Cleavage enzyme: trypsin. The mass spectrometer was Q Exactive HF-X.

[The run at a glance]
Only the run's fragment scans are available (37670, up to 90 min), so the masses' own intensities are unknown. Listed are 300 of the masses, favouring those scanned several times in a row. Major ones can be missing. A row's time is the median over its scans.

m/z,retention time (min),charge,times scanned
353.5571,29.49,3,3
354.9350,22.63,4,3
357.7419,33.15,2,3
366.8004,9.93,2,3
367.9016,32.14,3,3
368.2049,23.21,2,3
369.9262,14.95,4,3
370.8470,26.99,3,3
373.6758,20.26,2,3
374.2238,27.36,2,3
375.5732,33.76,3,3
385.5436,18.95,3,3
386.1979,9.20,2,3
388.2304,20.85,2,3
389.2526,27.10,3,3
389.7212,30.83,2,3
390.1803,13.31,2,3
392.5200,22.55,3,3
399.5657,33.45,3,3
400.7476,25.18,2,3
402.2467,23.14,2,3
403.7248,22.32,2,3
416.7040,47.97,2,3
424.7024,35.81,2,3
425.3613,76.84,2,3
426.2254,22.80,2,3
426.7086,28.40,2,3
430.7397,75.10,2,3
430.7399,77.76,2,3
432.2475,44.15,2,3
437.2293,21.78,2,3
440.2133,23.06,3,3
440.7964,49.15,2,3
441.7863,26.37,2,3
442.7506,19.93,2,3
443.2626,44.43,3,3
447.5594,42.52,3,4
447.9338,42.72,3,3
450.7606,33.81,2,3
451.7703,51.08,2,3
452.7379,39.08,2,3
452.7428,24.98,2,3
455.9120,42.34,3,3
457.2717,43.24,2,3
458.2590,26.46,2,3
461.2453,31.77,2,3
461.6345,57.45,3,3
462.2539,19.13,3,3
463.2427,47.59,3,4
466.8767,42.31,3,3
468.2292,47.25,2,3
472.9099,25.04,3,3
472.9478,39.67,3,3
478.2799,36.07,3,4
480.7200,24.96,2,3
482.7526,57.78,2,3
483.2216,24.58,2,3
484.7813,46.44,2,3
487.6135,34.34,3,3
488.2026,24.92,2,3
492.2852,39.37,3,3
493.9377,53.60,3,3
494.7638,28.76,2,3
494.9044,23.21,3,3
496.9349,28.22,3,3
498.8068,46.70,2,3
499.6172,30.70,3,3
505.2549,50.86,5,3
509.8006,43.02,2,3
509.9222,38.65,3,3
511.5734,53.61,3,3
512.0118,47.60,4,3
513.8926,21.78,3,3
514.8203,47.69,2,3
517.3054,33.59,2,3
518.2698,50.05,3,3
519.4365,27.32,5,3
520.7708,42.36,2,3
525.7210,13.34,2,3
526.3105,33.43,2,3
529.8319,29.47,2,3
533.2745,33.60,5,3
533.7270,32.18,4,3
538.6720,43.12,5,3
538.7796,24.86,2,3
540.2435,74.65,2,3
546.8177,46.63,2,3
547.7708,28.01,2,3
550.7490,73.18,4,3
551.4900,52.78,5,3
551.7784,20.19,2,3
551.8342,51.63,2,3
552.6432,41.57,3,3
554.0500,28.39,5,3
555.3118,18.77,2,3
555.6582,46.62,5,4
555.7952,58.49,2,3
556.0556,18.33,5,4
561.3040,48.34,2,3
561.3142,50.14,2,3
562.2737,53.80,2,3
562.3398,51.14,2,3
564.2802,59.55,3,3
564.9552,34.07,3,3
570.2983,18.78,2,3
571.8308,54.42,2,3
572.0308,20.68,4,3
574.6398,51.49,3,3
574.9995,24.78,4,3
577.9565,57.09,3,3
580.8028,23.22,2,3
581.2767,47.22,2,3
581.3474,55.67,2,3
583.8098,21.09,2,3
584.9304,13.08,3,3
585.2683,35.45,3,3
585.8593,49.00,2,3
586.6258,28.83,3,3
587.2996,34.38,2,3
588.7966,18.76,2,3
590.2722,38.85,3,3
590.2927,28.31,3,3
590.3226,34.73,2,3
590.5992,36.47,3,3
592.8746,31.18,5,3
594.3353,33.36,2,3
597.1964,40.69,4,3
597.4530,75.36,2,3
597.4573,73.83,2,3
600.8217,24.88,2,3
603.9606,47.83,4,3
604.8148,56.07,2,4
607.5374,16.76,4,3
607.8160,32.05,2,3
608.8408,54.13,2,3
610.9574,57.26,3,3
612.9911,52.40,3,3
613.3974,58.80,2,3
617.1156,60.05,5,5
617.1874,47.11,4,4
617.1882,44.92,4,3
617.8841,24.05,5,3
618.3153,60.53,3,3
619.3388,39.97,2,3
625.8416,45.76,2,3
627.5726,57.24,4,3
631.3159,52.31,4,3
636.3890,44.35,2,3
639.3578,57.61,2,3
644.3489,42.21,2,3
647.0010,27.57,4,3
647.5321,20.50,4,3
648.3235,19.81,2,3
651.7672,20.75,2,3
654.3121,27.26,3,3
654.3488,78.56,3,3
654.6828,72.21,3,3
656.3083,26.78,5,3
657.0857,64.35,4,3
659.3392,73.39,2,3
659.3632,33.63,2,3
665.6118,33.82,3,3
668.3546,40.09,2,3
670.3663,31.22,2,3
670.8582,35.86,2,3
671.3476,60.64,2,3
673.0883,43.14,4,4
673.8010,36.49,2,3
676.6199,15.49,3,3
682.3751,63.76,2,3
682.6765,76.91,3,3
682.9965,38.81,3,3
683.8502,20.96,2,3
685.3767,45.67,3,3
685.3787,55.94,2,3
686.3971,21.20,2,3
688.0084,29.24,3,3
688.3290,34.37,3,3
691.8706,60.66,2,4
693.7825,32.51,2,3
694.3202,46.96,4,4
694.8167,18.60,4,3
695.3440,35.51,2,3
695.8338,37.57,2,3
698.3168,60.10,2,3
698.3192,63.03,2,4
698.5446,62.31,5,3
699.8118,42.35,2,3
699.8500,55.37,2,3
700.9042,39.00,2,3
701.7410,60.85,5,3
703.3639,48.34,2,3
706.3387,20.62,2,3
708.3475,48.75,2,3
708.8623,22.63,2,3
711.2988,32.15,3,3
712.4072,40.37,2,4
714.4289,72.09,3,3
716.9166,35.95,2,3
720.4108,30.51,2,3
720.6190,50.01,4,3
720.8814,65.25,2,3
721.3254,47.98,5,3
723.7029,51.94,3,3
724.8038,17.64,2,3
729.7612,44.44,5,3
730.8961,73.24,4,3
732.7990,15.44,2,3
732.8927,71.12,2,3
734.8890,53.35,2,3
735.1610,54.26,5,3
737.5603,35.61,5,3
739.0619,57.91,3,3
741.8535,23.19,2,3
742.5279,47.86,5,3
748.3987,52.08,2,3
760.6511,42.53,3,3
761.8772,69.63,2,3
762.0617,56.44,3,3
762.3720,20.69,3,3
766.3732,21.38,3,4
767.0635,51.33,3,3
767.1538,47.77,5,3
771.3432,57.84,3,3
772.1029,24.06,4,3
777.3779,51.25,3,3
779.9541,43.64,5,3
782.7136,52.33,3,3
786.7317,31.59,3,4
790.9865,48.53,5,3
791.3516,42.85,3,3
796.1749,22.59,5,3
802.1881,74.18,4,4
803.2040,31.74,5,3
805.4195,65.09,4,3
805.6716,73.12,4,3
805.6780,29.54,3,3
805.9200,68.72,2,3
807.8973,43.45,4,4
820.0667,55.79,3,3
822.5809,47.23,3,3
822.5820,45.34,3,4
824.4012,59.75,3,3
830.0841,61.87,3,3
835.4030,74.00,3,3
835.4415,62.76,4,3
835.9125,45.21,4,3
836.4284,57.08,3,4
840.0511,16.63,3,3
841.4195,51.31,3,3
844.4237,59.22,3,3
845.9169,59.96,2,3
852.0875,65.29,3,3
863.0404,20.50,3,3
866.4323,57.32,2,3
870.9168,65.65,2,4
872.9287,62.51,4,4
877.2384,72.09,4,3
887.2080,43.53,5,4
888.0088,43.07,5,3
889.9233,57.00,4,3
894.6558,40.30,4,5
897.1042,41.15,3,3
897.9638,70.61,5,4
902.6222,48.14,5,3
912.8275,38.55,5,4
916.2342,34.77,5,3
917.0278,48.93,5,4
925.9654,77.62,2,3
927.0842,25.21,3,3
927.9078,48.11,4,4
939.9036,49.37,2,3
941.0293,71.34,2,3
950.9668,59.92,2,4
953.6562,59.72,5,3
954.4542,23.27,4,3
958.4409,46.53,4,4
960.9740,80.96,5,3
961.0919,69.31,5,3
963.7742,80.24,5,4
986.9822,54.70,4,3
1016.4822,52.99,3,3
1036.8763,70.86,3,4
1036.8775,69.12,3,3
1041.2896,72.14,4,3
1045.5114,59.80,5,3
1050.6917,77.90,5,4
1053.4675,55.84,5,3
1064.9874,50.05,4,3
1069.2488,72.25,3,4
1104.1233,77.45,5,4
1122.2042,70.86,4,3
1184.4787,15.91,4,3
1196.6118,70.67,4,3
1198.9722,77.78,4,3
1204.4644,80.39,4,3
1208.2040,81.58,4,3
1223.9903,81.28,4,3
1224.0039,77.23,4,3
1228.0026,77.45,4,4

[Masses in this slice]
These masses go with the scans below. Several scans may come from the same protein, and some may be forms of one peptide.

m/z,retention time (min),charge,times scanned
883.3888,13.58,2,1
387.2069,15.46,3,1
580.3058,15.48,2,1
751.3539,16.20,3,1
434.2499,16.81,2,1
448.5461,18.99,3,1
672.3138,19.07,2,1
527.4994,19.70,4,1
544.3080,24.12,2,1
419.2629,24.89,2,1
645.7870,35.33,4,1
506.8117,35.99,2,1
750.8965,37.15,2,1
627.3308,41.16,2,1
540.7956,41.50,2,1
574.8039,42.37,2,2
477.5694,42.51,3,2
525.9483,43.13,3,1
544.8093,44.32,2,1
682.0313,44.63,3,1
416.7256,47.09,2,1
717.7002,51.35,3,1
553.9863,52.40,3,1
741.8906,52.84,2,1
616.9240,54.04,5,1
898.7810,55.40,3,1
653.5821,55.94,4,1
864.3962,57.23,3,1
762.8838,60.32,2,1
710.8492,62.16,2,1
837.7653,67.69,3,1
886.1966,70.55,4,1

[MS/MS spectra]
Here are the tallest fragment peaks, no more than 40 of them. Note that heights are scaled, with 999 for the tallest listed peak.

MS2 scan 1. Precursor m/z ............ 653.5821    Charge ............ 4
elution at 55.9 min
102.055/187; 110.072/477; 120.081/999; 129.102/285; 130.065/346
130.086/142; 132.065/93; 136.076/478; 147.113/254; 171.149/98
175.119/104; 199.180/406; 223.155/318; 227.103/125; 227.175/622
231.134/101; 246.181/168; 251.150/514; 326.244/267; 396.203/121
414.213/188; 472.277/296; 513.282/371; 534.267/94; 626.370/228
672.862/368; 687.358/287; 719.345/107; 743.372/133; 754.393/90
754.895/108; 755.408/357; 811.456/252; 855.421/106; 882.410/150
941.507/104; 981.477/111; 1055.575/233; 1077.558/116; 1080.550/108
Best candidate: HLYVLEFSDYPGIHEPLEPEVK
Confidence: very strong
Alternatives: none
Fragment matches: 147.113 is y1, 246.181 is y2, 472.277 is y4, 811.456 is y7, 1077.558 is y9, 672.862 is y12^2+, 754.393 is y13^2+, 855.421 is y15^2+, 251.150 is b2, 414.213 is b3, 513.282 is b4, 626.370 is b5, 755.408 is b6, 129.102 is y1-H2O, 130.086 is y1-NH3, 396.203 is b3-H2O, 223.155 is a2, 227.103 is internal-EP, 534.267 is internal-PGIHE, 102.055 is immonium E, 110.072 is immonium H, 120.081 is immonium F, 136.076 is immonium Y, 754.895 is y13^2+ M+1

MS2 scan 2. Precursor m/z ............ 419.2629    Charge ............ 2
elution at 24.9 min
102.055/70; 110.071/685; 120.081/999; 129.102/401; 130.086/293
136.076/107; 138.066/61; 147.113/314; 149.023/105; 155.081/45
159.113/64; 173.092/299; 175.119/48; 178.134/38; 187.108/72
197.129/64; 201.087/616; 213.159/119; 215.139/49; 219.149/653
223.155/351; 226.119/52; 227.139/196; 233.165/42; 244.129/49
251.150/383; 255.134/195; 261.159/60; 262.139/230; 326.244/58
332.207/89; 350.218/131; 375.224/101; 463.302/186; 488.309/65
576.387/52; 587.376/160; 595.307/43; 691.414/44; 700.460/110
Best candidate: HLVLLDK
Confidence: very strong
Alternatives: none
Fragment matches: 147.113 is y1, 262.139 is y2, 375.224 is y3, 488.309 is y4, 587.376 is y5, 700.460 is y6, 251.150 is b2, 350.218 is b3, 463.302 is b4, 576.387 is b5, 691.414 is b6, 129.102 is y1-H2O, 130.086 is y1-NH3, 244.129 is y2-H2O, 332.207 is b3-H2O, 223.155 is a2, 213.159 is internal-LV, 326.244 is internal-LVL, 110.071 is immonium H

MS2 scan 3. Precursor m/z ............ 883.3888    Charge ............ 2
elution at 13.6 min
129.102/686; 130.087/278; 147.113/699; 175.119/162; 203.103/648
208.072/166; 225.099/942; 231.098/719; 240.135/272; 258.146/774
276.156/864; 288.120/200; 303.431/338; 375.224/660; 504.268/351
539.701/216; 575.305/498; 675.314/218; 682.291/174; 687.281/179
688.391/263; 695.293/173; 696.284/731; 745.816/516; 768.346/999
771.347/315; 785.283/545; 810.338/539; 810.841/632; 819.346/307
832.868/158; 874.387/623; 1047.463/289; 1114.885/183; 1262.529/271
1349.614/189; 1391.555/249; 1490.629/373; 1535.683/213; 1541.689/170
Best candidate: KRSEDESDAEDEVEK
Confidence: strong
Alternatives: none
Fragment matches: 147.113 is y1, 276.156 is y2, 375.224 is y3, 504.268 is y4, 819.346 is y14^2+, 1391.555 is b12, 696.284 is b12^2+, 1490.629 is b13, 745.816 is b13^2+, 810.338 is b14^2+, 129.102 is y1-H2O, 130.087 is y1-NH3, 258.146 is y2-H2O, 687.281 is b12-H2O^2+, 874.387 is parent-H2O^2+, 810.841 is b14^2+ M+1

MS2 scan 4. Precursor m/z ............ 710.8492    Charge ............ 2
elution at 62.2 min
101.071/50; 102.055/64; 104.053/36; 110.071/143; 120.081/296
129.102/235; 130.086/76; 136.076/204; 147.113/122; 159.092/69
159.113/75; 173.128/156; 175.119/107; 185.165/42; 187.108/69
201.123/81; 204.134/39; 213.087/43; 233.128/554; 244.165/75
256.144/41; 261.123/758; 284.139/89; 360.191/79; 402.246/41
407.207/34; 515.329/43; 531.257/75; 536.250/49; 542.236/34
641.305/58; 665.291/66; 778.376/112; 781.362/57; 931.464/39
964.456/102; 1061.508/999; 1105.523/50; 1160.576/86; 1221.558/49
Best candidate: PYVPWIEETMR
Confidence: very strong
Alternatives: none
Fragment matches: 175.119 is y1, 407.207 is y3, 536.250 is y4, 665.291 is y5, 778.376 is y6, 964.456 is y7, 1061.508 is y8, 531.257 is y8^2+, 1160.576 is y9, 261.123 is b2, 360.191 is b3, 233.128 is a2, 256.144 is internal-PW-CO, 284.139 is internal-PW, 102.055 is immonium E, 104.053 is immonium M, 136.076 is immonium Y, 159.092 is immonium W

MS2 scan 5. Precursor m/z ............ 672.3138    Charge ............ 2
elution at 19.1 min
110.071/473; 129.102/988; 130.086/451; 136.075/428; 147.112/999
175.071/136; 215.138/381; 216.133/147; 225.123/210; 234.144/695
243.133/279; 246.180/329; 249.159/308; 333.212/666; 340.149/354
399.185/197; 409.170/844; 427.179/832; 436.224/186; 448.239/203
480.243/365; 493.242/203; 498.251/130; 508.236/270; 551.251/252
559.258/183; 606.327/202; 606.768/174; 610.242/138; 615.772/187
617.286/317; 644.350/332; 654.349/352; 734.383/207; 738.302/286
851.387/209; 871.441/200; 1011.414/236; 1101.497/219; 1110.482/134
Best candidate: LEDDHQLC[Carbamidomethyl]VSK
Confidence: very strong
Alternatives: none
Fragment matches: 147.112 is y1, 234.144 is y2, 333.212 is y3, 493.242 is y4, 606.327 is y5, 734.383 is y6, 871.441 is y7, 436.224 is y7^2+, 1101.497 is y9, 551.251 is y9^2+, 615.772 is y10^2+, 243.133 is b2, 610.242 is b5, 738.302 is b6, 851.387 is b7, 1011.414 is b8, 1110.482 is b9, 129.102 is y1-H2O, 130.086 is y1-NH3, 216.133 is y2-H2O, 606.768 is y10-H2O^2+, 225.123 is b2-H2O, 340.149 is b3-H2O, 215.138 is a2, 110.071 is immonium H

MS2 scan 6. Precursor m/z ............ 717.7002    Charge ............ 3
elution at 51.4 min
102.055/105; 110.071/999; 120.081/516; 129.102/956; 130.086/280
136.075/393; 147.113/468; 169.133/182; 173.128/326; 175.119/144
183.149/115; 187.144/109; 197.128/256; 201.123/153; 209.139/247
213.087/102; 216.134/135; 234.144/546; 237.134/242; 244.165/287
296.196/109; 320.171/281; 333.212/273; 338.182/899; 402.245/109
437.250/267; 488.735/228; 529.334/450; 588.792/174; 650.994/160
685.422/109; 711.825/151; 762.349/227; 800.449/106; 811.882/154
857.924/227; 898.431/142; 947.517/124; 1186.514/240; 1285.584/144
Best candidate: SLHVLDTFD[Dehydrated]GHFDGVPVVSK
Confidence: very weak
Alternatives: SLHVLD[Dehydrated]TFDGHFDGVPVVSK (very weak); SLHVLDT[Dehydrated]FDGHFDGVPVVSK (very weak)
Fragment matches (first sequence): 147.113 is y1, 234.144 is y2, 333.212 is y3, 529.334 is y5, 685.422 is y7, 800.449 is y8, 947.517 is y9, 857.924 is y16^2+, 650.994 is y18^3+, 201.123 is b2, 338.182 is b3, 437.250 is b4, 762.349 is b14^2+, 811.882 is b15^2+, 129.102 is y1-H2O, 130.086 is y1-NH3, 216.134 is y2-H2O, 320.171 is b3-H2O, 173.128 is a2, 169.133 is internal-VP-CO, 197.128 is internal-VP, 209.139 is internal-HV-CO, 237.134 is internal-HV, 296.196 is internal-VPV, 110.071 is immonium H, 120.081 is immonium F

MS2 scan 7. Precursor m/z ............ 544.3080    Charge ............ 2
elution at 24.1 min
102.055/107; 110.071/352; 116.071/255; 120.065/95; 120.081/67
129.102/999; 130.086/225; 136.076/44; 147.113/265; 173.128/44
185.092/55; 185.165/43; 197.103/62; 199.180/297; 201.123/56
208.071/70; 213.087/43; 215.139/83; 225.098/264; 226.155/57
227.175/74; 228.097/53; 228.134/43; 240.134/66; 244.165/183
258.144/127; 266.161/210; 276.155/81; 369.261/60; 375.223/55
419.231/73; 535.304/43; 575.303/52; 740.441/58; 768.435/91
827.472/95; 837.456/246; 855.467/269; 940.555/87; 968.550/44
Best candidate: VLRPGSSASLT
Confidence: strong
Alternatives: none
Fragment matches: 120.065 is y1, 369.261 is b3, 768.435 is b8, 855.467 is b9, 968.550 is b10, 102.055 is y1-H2O, 215.139 is y2-H2O, 837.456 is b9-H2O, 419.231 is b9-H2O^2+, 185.165 is a2, 740.441 is a8, 827.472 is a9, 940.555 is a10, 535.304 is parent-H2O^2+

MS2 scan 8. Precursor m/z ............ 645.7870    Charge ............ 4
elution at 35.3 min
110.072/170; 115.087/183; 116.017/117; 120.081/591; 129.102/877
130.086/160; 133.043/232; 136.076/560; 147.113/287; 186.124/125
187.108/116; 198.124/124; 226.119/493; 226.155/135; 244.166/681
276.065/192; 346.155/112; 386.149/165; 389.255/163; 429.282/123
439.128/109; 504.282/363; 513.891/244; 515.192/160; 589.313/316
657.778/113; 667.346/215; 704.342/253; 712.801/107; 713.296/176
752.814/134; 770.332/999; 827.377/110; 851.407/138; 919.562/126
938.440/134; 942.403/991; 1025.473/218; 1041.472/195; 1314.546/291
Best candidate: KLFDYC[Carbamidomethyl]DVPQC[Carbamidomethyl]ESSFDC[Carbamidomethyl]GKPK
Confidence: very strong
Alternatives: none
Fragment matches: 147.113 is y1, 244.166 is y2, 429.282 is y4, 589.313 is y5, 704.342 is y6, 851.407 is y7, 938.440 is y8, 1025.473 is y9, 1314.546 is y11, 657.778 is y11^2+, 770.332 is y13^2+, 513.891 is y13^3+, 389.255 is b3, 504.282 is b4, 667.346 is b5, 827.377 is b6, 942.403 is b7, 1041.472 is b8, 129.102 is y1-H2O, 130.086 is y1-NH3, 226.155 is y2-H2O, 712.801 is y12-H2O^2+, 713.296 is y12-NH3^2+, 186.124 is b3-H2O^2+, 198.124 is internal-PQ-CO, 226.119 is internal-PQ, 276.065 is internal-C[Carbamidomethyl]D, 346.155 is internal-C[Carbamidomethyl]GK, 386.149 is internal-PQC[Carbamidomethyl], 439.128 is internal-DYC[Carbamidomethyl], 515.192 is internal-PQC[Carbamidomethyl]E, 120.081 is immonium F, 133.043 is immonium C(cam), 136.076 is immonium Y

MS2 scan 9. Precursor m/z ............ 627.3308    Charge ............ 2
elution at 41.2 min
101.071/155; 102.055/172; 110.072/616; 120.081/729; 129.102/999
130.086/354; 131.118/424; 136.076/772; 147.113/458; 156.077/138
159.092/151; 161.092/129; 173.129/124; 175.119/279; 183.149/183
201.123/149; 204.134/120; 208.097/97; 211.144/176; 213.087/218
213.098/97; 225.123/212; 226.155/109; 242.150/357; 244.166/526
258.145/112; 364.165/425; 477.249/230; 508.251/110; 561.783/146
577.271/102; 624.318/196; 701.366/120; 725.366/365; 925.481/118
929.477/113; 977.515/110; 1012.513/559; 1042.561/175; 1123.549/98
Best candidate: IQSSITFLC[Carbamidomethyl]GK
Confidence: very strong
Alternatives: none
Fragment matches: 147.113 is y1, 204.134 is y2, 364.165 is y3, 477.249 is y4, 624.318 is y5, 725.366 is y6, 925.481 is y8, 1012.513 is y9, 242.150 is b2, 129.102 is y1-H2O, 130.086 is y1-NH3, 1123.549 is y10-NH3, 561.783 is y10-H2O^2+, 225.123 is b2-NH3, 173.129 is internal-SI-CO, 201.123 is internal-SI, 101.071 is immonium Q, 120.081 is immonium F

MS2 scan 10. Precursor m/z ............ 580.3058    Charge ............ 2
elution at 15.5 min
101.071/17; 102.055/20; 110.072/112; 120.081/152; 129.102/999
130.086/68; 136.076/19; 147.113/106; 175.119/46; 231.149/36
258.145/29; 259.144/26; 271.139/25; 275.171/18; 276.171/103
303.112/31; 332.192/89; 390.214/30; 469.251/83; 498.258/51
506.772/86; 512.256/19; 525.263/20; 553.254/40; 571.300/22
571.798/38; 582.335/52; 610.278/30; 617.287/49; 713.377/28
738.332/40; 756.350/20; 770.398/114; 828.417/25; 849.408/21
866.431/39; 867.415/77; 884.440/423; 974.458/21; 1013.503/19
Best candidate: FKNGMLHGQK
Confidence: very strong
Alternatives: none
Fragment matches: 147.113 is y1, 275.171 is y2, 332.192 is y3, 469.251 is y4, 582.335 is y5, 713.377 is y6, 770.398 is y7, 884.440 is y8, 506.772 is y9^2+, 276.171 is b2, 390.214 is b3, 828.417 is b7, 1013.503 is b9, 129.102 is y1-H2O, 130.086 is y1-NH3, 258.145 is y2-NH3, 498.258 is y9-NH3^2+, 259.144 is b2-NH3, 571.300 is parent-H2O^2+, 571.798 is parent-NH3^2+, 303.112 is internal-NGM, 101.071 is immonium Q, 110.072 is immonium H, 120.081 is immonium F

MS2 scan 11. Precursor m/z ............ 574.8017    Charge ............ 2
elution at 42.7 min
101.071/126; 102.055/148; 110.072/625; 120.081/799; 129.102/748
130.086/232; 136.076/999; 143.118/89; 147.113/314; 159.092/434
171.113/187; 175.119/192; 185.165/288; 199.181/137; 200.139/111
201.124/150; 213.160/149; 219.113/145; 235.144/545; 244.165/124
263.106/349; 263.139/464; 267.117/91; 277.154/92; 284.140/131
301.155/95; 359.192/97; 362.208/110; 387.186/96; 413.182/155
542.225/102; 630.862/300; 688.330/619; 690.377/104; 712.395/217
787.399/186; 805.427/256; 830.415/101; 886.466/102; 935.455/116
Best candidate: VYVVPWEEK
Confidence: very strong
Alternatives: none
Fragment matches: 147.113 is y1, 688.330 is y5, 787.399 is y6, 886.466 is y7, 263.139 is b2, 362.208 is b3, 129.102 is y1-H2O, 130.086 is y1-NH3, 387.186 is y3-H2O, 235.144 is a2, 413.182 is internal-PWE, 542.225 is internal-PWEE, 102.055 is immonium E, 136.076 is immonium Y, 159.092 is immonium W

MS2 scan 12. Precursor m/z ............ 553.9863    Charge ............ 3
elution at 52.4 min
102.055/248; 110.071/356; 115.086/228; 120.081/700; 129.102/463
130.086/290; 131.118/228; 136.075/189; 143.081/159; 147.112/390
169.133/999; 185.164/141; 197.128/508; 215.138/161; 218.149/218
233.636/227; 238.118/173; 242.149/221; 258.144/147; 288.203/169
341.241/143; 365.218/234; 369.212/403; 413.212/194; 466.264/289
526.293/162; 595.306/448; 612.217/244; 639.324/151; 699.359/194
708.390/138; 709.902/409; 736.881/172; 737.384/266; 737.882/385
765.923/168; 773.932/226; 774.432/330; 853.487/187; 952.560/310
Best candidate: LGLGAVRYLGAELAEK
Confidence: very weak
Alternatives: LEKPLKNLTLC[Cysteinyl]LR (very weak)
Fragment matches (first sequence): 147.112 is y1, 773.932 is y15^2+, 129.102 is y1-H2O, 130.086 is y1-NH3, 258.144 is y2-H2O, 699.359 is y7-H2O, 102.055 is immonium E, 136.075 is immonium Y, 774.432 is y15^2+ M+1

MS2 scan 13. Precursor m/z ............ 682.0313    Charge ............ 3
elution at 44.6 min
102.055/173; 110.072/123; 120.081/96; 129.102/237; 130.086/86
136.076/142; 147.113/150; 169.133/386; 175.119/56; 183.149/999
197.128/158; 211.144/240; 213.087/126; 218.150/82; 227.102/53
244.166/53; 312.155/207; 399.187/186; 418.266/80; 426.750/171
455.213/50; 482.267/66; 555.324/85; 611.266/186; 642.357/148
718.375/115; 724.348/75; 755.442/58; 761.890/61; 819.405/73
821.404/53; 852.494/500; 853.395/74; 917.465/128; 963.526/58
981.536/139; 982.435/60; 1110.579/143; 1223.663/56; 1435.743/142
Best candidate: PIPVDSPDLEEPLSHSIAK
Confidence: strong
Alternatives: none
Fragment matches: 147.113 is y1, 218.150 is y2, 418.266 is y4, 555.324 is y5, 642.357 is y6, 755.442 is y7, 852.494 is y8, 426.750 is y8^2+, 981.536 is y9, 1110.579 is y10, 1223.663 is y11, 1435.743 is y13, 718.375 is y13^2+, 761.890 is y14^2+, 819.405 is y15^2+, 917.465 is y17^2+, 211.144 is b2, 821.404 is b8, 129.102 is y1-H2O, 130.086 is y1-NH3, 963.526 is y9-H2O, 482.267 is y9-H2O^2+, 183.149 is a2, 169.133 is internal-PV-CO, 197.128 is internal-PV, 213.087 is internal-PD, 227.102 is internal-EP, 312.155 is internal-PVD, 399.187 is internal-PVDS, 455.213 is internal-PDLE, 611.266 is internal-PVDSPD, 102.055 is immonium E, 110.072 is immonium H

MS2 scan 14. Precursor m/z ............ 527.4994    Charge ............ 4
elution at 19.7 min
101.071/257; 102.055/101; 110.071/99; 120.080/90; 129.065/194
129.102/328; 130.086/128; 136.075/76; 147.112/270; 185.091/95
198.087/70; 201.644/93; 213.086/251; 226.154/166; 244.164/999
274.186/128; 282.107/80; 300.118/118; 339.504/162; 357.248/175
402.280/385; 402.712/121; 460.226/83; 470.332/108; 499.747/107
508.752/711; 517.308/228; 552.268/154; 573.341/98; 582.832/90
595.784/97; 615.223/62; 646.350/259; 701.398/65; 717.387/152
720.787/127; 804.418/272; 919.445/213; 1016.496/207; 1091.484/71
Best candidate: GESELDAKSSSPQEATEWR
Confidence: weak
Alternatives: none
Fragment matches: 919.445 is y7, 460.226 is y7^2+, 1016.496 is y8, 508.752 is y8^2+, 552.268 is y9^2+, 595.784 is y10^2+, 499.747 is y8-H2O^2+, 101.071 is immonium Q

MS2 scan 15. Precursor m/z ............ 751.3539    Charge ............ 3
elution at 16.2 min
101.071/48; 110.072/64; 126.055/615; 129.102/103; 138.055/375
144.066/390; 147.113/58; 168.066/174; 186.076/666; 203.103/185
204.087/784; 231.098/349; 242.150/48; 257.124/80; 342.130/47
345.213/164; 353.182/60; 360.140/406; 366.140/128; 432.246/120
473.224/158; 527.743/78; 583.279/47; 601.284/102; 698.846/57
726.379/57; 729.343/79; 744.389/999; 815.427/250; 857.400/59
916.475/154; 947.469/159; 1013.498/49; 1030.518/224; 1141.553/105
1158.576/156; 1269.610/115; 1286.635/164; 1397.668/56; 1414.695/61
Best candidate: not identified

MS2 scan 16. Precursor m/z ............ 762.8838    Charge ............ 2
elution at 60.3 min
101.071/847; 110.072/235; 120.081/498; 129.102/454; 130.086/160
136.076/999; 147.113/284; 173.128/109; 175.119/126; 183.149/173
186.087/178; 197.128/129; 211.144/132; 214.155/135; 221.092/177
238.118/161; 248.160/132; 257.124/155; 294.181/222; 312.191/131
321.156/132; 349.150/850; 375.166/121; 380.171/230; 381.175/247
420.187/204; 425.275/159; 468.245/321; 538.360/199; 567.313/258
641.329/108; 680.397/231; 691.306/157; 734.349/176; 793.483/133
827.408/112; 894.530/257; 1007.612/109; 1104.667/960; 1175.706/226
Best candidate: QLDQNVWAFEFK
Confidence: strong
Alternatives: none
Fragment matches: 147.113 is y1, 294.181 is y2, 641.329 is y5, 827.408 is y6, 129.102 is y1-H2O, 130.086 is y1-NH3, 101.071 is a1, 214.155 is a2, 120.081 is immonium F

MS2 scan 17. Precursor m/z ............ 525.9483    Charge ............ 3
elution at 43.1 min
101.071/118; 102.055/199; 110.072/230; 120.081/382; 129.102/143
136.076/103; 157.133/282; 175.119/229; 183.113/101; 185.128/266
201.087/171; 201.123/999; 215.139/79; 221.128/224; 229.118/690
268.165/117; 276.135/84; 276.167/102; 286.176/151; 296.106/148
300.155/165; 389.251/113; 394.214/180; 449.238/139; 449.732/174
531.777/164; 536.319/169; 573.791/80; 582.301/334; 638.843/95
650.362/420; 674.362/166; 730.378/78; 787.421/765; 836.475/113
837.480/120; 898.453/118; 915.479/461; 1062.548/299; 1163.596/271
Best candidate: VEALTFQHNFLTR
Confidence: very strong
Alternatives: none
Fragment matches: 175.119 is y1, 276.167 is y2, 389.251 is y3, 536.319 is y4, 650.362 is y5, 787.421 is y6, 394.214 is y6^2+, 915.479 is y7, 1062.548 is y8, 531.777 is y8^2+, 1163.596 is y9, 582.301 is y9^2+, 638.843 is y10^2+, 674.362 is y11^2+, 229.118 is b2, 300.155 is b3, 898.453 is y7-NH3, 449.238 is y7-H2O^2+, 449.732 is y7-NH3^2+, 573.791 is y9-NH3^2+, 201.123 is a2, 157.133 is internal-AL-CO, 185.128 is internal-AL, 201.087 is internal-EA, 215.139 is internal-LT, 268.165 is internal-ALT-H2O, 276.135 is internal-FQ, 286.176 is internal-ALT, 101.071 is immonium Q, 102.055 is immonium E, 110.072 is immonium H, 120.081 is immonium F

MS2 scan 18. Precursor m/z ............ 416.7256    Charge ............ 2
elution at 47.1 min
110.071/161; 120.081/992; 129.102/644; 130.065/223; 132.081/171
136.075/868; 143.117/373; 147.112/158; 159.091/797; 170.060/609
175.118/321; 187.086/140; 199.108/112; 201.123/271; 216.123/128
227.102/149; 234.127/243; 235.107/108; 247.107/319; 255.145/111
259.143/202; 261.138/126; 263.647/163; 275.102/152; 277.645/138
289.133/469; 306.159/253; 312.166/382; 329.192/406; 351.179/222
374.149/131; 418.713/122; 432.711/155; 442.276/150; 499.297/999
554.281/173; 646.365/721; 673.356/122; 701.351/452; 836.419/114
Best candidate: WFGLPGR
Confidence: very strong
Alternatives: none
Fragment matches: 175.118 is y1, 329.192 is y3, 442.276 is y4, 499.297 is y5, 646.365 is y6, 312.166 is y3-NH3, 306.159 is a2, 120.081 is immonium F, 159.091 is immonium W

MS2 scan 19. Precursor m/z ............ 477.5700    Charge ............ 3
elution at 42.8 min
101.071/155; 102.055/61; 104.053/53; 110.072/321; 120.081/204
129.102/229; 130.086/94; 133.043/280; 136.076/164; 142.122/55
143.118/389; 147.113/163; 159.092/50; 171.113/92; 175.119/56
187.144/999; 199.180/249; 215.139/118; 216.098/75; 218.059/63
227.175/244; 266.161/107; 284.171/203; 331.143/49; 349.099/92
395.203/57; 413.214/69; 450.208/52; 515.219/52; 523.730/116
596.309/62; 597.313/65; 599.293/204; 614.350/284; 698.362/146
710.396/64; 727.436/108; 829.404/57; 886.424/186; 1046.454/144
Best candidate: TLGLC[Carbamidomethyl]GMVWEHK
Confidence: very strong
Alternatives: none
Fragment matches: 147.113 is y1, 284.171 is y2, 413.214 is y3, 599.293 is y4, 698.362 is y5, 829.404 is y6, 886.424 is y7, 1046.454 is y8, 523.730 is y8^2+, 215.139 is b2, 129.102 is y1-H2O, 130.086 is y1-NH3, 266.161 is y2-H2O, 395.203 is y3-H2O, 515.219 is y8-NH3^2+, 187.144 is a2, 143.118 is internal-LG-CO, 171.113 is internal-LG, 218.059 is internal-C[Carbamidomethyl]G, 331.143 is internal-GLC[Carbamidomethyl], 349.099 is internal-C[Carbamidomethyl]GM, 102.055 is immonium E, 104.053 is immonium M, 110.072 is immonium H, 133.043 is immonium C(cam), 159.092 is immonium W

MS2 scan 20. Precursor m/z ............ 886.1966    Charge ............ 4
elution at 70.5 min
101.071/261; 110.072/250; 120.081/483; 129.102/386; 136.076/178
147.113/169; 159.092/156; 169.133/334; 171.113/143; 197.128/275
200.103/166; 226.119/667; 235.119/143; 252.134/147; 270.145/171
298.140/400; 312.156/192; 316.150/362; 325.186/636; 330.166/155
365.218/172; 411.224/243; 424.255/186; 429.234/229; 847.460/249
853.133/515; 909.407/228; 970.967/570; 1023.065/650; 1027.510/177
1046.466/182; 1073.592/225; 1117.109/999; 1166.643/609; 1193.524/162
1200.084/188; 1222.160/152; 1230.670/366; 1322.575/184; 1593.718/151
Best candidate: VDTILFPTAWMNVLPHLSAIEFHSAWAMGMR
Confidence: strong
Alternatives: none
Fragment matches: 909.407 is y8, 1046.466 is y9, 1193.524 is y10, 1322.575 is y11, 1593.718 is y14, 970.967 is y17^2+, 1027.510 is y18^2+, 316.150 is b3, 429.234 is b4, 298.140 is b3-H2O, 411.224 is b4-H2O, 252.134 is internal-PTA-H2O, 270.145 is internal-PTA, 312.156 is internal-DTI-H2O, 330.166 is internal-DTI, 424.255 is internal-NVLP, 110.072 is immonium H, 120.081 is immonium F, 159.092 is immonium W

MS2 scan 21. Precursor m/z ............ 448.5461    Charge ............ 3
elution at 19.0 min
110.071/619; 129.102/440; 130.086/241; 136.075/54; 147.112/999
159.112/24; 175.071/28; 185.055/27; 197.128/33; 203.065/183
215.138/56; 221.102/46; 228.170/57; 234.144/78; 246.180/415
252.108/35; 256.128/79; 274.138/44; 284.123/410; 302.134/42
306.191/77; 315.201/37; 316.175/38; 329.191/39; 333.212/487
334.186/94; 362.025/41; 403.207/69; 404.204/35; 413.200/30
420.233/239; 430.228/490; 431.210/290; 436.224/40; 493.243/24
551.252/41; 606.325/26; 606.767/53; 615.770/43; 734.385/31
The same neutral mass as scan 5, at another charge and at about the same time. Shared peaks include that scan's y2, y3, y4, y5, y6, y7^2+, y9^2+ and y10^2+.
Best candidate: LEDDHQLC[Carbamidomethyl]VSK
Confidence: very strong
Alternatives: none
Fragment matches: 147.112 is y1, 234.144 is y2, 333.212 is y3, 493.243 is y4, 606.325 is y5, 734.385 is y6, 436.224 is y7^2+, 551.252 is y9^2+, 615.770 is y10^2+, 129.102 is y1-H2O, 130.086 is y1-NH3, 315.201 is y3-H2O, 606.767 is y10-H2O^2+, 215.138 is a2, 110.071 is immonium H

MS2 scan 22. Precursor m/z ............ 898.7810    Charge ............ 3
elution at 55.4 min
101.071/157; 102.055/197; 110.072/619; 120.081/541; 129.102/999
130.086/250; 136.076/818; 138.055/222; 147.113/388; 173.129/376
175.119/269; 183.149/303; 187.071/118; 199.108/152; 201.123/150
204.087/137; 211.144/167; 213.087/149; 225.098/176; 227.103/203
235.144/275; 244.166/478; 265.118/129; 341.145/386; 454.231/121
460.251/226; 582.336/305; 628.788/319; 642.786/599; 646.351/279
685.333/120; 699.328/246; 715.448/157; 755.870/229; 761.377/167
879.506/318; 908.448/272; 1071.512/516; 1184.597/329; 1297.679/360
Best candidate: YVSHFETEGPHILLYFDSVPTSR
Confidence: strong
Alternatives: none
Fragment matches: 175.119 is y1, 460.251 is y4, 646.351 is y6, 761.377 is y7, 908.448 is y8, 1071.512 is y9, 1184.597 is y10, 1297.679 is y11, 642.786 is b11^2+, 699.328 is b12^2+, 755.870 is b13^2+, 235.144 is a2, 187.071 is internal-EG, 199.108 is internal-PT, 225.098 is internal-SH, 102.055 is immonium E, 110.072 is immonium H, 120.081 is immonium F, 136.076 is immonium Y

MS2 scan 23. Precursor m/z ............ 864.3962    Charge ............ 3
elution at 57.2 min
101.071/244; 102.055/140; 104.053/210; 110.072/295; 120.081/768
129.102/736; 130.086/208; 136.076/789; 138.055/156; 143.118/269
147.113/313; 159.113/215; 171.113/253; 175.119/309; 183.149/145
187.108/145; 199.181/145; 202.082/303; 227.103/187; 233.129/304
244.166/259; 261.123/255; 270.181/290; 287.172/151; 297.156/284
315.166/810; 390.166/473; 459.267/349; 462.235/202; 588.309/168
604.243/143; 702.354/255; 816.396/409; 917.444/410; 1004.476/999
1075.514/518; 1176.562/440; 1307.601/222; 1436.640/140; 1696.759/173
Best candidate: NSLFFSAQPYEMTASTNNEGNLR
Confidence: very strong
Alternatives: none
Fragment matches: 175.119 is y1, 459.267 is y4, 588.309 is y5, 702.354 is y6, 816.396 is y7, 917.444 is y8, 1004.476 is y9, 1075.514 is y10, 1176.562 is y11, 1307.601 is y12, 1436.640 is y13, 1696.759 is y15, 202.082 is b2, 315.166 is b3, 462.235 is b4, 297.156 is b3-H2O, 287.172 is a3, 233.129 is internal-PY-CO, 261.123 is internal-PY, 390.166 is internal-PYE, 101.071 is immonium Q, 102.055 is immonium E, 104.053 is immonium M, 120.081 is immonium F, 136.076 is immonium Y

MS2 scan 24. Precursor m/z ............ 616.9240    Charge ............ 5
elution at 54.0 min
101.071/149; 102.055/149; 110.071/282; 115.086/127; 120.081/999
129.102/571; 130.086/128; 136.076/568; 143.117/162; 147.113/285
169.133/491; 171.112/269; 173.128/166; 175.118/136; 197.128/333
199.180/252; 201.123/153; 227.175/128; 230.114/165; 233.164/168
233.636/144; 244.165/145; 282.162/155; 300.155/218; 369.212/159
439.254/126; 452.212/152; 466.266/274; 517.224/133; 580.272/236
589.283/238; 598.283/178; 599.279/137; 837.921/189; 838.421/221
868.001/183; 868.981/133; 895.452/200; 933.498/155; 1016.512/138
Best candidate: VDGHTLASSNTDFAFSLYKQLALKNPNK selected as M+1
Confidence: weak
Alternatives: none
Fragment matches: 147.113 is y1, 868.001 is y15^2+, 129.102 is y1-H2O, 130.086 is y1-NH3, 101.071 is immonium Q, 110.071 is immonium H, 120.081 is immonium F, 136.076 is immonium Y

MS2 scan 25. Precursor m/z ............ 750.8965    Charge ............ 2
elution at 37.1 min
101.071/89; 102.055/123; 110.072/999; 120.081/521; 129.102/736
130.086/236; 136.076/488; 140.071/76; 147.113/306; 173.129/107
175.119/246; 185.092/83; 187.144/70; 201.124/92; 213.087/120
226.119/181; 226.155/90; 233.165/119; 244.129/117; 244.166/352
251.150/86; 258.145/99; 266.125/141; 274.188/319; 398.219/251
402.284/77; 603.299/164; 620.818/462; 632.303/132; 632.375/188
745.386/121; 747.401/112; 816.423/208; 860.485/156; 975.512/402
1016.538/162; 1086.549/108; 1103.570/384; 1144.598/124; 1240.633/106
Best candidate: FLHQDIDSSLGIR
Confidence: very strong
Alternatives: none
Fragment matches: 175.119 is y1, 632.375 is y6, 747.401 is y7, 860.485 is y8, 975.512 is y9, 1103.570 is y10, 1240.633 is y11, 620.818 is y11^2+, 398.219 is b3, 1086.549 is y10-NH3, 233.165 is a2, 173.129 is internal-SL-CO, 201.124 is internal-SL, 251.150 is internal-LH, 258.145 is internal-SLG, 266.125 is internal-HQ, 101.071 is immonium Q, 110.072 is immonium H, 120.081 is immonium F

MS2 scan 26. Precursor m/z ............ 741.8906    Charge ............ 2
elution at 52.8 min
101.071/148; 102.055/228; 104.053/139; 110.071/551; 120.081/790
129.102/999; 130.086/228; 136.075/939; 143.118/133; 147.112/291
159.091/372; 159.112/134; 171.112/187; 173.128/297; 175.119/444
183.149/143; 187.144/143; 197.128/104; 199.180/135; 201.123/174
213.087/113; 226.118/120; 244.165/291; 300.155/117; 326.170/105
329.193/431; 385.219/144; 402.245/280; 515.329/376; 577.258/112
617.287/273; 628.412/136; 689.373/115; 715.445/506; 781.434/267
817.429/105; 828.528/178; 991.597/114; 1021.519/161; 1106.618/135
Best candidate: ATWTELPWLHTK
Confidence: very weak
Alternatives: none
Fragment matches: 147.112 is y1, 385.219 is y3, 781.434 is y6, 129.102 is y1-H2O, 130.086 is y1-NH3, 1106.618 is y9-H2O, 102.055 is immonium E, 110.071 is immonium H, 159.091 is immonium W

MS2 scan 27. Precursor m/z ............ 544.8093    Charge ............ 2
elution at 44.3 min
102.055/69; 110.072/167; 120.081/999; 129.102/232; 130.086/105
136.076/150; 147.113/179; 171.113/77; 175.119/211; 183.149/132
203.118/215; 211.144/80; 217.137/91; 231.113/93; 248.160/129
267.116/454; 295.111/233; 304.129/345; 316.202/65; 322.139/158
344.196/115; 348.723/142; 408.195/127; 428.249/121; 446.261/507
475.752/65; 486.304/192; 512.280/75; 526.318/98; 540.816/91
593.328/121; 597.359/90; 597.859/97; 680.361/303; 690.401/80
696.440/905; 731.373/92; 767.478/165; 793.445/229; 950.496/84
Best candidate: SSFAPITLPR
Confidence: moderate
Alternatives: none
Fragment matches: 175.119 is y1, 486.304 is y4, 696.440 is y6, 348.723 is y6^2+, 767.478 is y7, 322.139 is b3, 304.129 is b3-H2O, 120.081 is immonium F

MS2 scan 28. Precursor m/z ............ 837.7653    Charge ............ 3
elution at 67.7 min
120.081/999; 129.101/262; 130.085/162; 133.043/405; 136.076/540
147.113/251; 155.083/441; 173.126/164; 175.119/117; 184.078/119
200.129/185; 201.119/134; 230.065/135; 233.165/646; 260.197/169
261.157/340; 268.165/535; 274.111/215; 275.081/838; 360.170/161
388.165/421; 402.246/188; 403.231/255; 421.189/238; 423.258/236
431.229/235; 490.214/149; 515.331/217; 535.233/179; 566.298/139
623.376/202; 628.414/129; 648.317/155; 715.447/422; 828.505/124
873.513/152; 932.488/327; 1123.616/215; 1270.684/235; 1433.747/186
Best candidate: FLC[Carbamidomethyl]NIPGLYYFSYHITVYLK
Confidence: very strong
Alternatives: none
Fragment matches: 147.113 is y1, 260.197 is y2, 423.258 is y3, 623.376 is y5, 873.513 is y7, 1123.616 is y9, 1270.684 is y10, 1433.747 is y11, 932.488 is y15^2+, 261.157 is b2, 421.189 is b3, 535.233 is b4, 648.317 is b5, 129.101 is y1-H2O, 130.085 is y1-NH3, 233.165 is a2, 155.083 is internal-PG, 268.165 is internal-IPG, 275.081 is internal-C[Carbamidomethyl]N, 388.165 is internal-LC[Carbamidomethyl]N, 431.229 is internal-PGLY, 120.081 is immonium F, 133.043 is immonium C(cam), 136.076 is immonium Y

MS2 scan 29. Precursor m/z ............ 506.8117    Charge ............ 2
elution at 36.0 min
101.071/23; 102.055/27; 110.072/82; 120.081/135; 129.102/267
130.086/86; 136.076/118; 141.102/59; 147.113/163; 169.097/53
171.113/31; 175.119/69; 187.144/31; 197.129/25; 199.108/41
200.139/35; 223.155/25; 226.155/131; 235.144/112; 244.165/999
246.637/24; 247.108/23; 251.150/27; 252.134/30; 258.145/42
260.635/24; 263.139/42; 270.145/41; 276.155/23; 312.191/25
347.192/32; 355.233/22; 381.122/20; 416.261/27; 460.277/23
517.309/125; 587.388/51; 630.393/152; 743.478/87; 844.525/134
Best candidate: APTLLTVAAR
Confidence: very strong
Alternatives: none
Fragment matches: 175.119 is y1, 416.261 is y4, 517.309 is y5, 630.393 is y6, 743.478 is y7, 844.525 is y8, 169.097 is b2, 270.145 is b3, 252.134 is b3-H2O, 141.102 is a2, 312.191 is internal-PTL

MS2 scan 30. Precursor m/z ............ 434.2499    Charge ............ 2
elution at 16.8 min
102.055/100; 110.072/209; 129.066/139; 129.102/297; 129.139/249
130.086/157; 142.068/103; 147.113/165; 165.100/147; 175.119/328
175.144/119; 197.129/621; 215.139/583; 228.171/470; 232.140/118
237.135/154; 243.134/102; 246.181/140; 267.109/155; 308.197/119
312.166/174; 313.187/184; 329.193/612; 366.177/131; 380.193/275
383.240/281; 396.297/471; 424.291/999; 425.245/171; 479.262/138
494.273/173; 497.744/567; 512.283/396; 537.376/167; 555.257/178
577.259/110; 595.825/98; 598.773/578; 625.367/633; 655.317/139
Best candidate: EIIEHVK
Confidence: strong
Alternatives: none
Fragment matches: 147.113 is y1, 246.181 is y2, 383.240 is y3, 512.283 is y4, 625.367 is y5, 313.187 is y5^2+, 243.134 is b2, 129.102 is y1-H2O, 130.086 is y1-NH3, 228.171 is y2-H2O, 494.273 is y4-H2O, 102.055 is a1, 215.139 is a2, 425.245 is parent-H2O^2+, 366.177 is internal-EHV, 380.193 is internal-IEH, 479.262 is internal-IEHV, 110.072 is immonium H

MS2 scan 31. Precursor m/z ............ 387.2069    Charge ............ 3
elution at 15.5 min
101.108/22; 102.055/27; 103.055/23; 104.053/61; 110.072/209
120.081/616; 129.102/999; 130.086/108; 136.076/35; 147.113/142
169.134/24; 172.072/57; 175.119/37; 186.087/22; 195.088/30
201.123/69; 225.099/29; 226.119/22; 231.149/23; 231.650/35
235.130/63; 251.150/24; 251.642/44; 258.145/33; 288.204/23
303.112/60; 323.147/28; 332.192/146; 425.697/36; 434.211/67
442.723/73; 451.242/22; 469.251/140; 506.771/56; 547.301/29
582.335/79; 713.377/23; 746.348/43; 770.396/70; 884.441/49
Same neutral mass as scan 10, in a different charge state and at about the same time. Shared peaks include that scan's y1, y3, y4, y5, y6, y7, y8 and y9^2+.
Best candidate: FKNGMLHGQK
Confidence: very strong
Alternatives: none
Fragment matches: 147.113 is y1, 332.192 is y3, 469.251 is y4, 235.130 is y4^2+, 582.335 is y5, 713.377 is y6, 770.396 is y7, 884.441 is y8, 442.723 is y8^2+, 506.771 is y9^2+, 129.102 is y1-H2O, 130.086 is y1-NH3, 258.145 is y2-NH3, 451.242 is y4-H2O, 172.072 is internal-NG, 186.087 is internal-GQ, 195.088 is internal-HG, 251.150 is internal-LH, 303.112 is internal-NGM, 323.147 is internal-HGQ, 101.108 is immonium K, 104.053 is immonium M, 110.072 is immonium H, 120.081 is immonium F

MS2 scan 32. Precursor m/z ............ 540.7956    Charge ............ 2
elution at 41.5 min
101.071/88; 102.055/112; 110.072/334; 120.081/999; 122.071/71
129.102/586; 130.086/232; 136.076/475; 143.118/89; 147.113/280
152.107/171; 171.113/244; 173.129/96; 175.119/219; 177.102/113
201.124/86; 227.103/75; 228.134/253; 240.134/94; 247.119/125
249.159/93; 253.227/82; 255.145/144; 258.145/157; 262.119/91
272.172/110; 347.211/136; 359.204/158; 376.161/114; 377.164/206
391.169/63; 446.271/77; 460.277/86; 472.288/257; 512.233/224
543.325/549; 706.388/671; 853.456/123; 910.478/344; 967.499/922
Best candidate: IGGFYALSPR
Confidence: very strong
Alternatives: none
Fragment matches: 175.119 is y1, 272.172 is y2, 359.204 is y3, 472.288 is y4, 543.325 is y5, 706.388 is y6, 853.456 is y7, 910.478 is y8, 967.499 is y9, 171.113 is b2, 228.134 is b3, 255.145 is y2-NH3, 143.118 is a2, 173.129 is internal-LS-CO, 201.124 is internal-LS, 262.119 is internal-GGF, 120.081 is immonium F, 136.076 is immonium Y

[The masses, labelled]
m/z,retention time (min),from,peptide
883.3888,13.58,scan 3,KRSEDESDAEDEVEK
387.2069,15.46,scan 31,FKNGMLHGQK
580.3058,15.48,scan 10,FKNGMLHGQK
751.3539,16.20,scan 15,unlabelled
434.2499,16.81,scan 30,EIIEHVK
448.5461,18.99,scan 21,LEDDHQLC[Carbamidomethyl]VSK
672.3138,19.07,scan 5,LEDDHQLC[Carbamidomethyl]VSK
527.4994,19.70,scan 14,GESELDAKSSSPQEATEWR (uncertain)
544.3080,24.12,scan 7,VLRPGSSASLT
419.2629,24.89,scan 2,HLVLLDK
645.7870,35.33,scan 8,KLFDYC[Carbamidomethyl]DVPQC[Carbamidomethyl]ESSFDC[Carbamidomethyl]GKPK
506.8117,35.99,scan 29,APTLLTVAAR
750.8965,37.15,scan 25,FLHQDIDSSLGIR
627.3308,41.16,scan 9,IQSSITFLC[Carbamidomethyl]GK
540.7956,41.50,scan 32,IGGFYALSPR
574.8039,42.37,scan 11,VYVVPWEEK
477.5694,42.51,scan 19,TLGLC[Carbamidomethyl]GMVWEHK
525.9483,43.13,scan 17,VEALTFQHNFLTR
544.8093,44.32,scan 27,SSFAPITLPR (uncertain)
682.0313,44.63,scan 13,PIPVDSPDLEEPLSHSIAK
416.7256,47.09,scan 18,WFGLPGR
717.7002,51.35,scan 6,SLHVLDTFD[Dehydrated]GHFDGVPVVSK (site uncertain)
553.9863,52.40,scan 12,LGLGAVRYLGAELAEK (only a guess)
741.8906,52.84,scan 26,ATWTELPWLHTK (only a guess)
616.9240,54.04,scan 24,VDGHTLASSNTDFAFSLYKQLALKNPNK selected as M+1 (only a guess)
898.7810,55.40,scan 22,YVSHFETEGPHILLYFDSVPTSR
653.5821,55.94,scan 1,HLYVLEFSDYPGIHEPLEPEVK
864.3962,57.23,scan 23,NSLFFSAQPYEMTASTNNEGNLR
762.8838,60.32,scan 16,QLDQNVWAFEFK
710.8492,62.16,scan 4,PYVPWIEETMR
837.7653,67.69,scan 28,FLC[Carbamidomethyl]NIPGLYYFSYHITVYLK
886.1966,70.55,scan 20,VDTILFPTAWMNVLPHLSAIEFHSAWAMGMR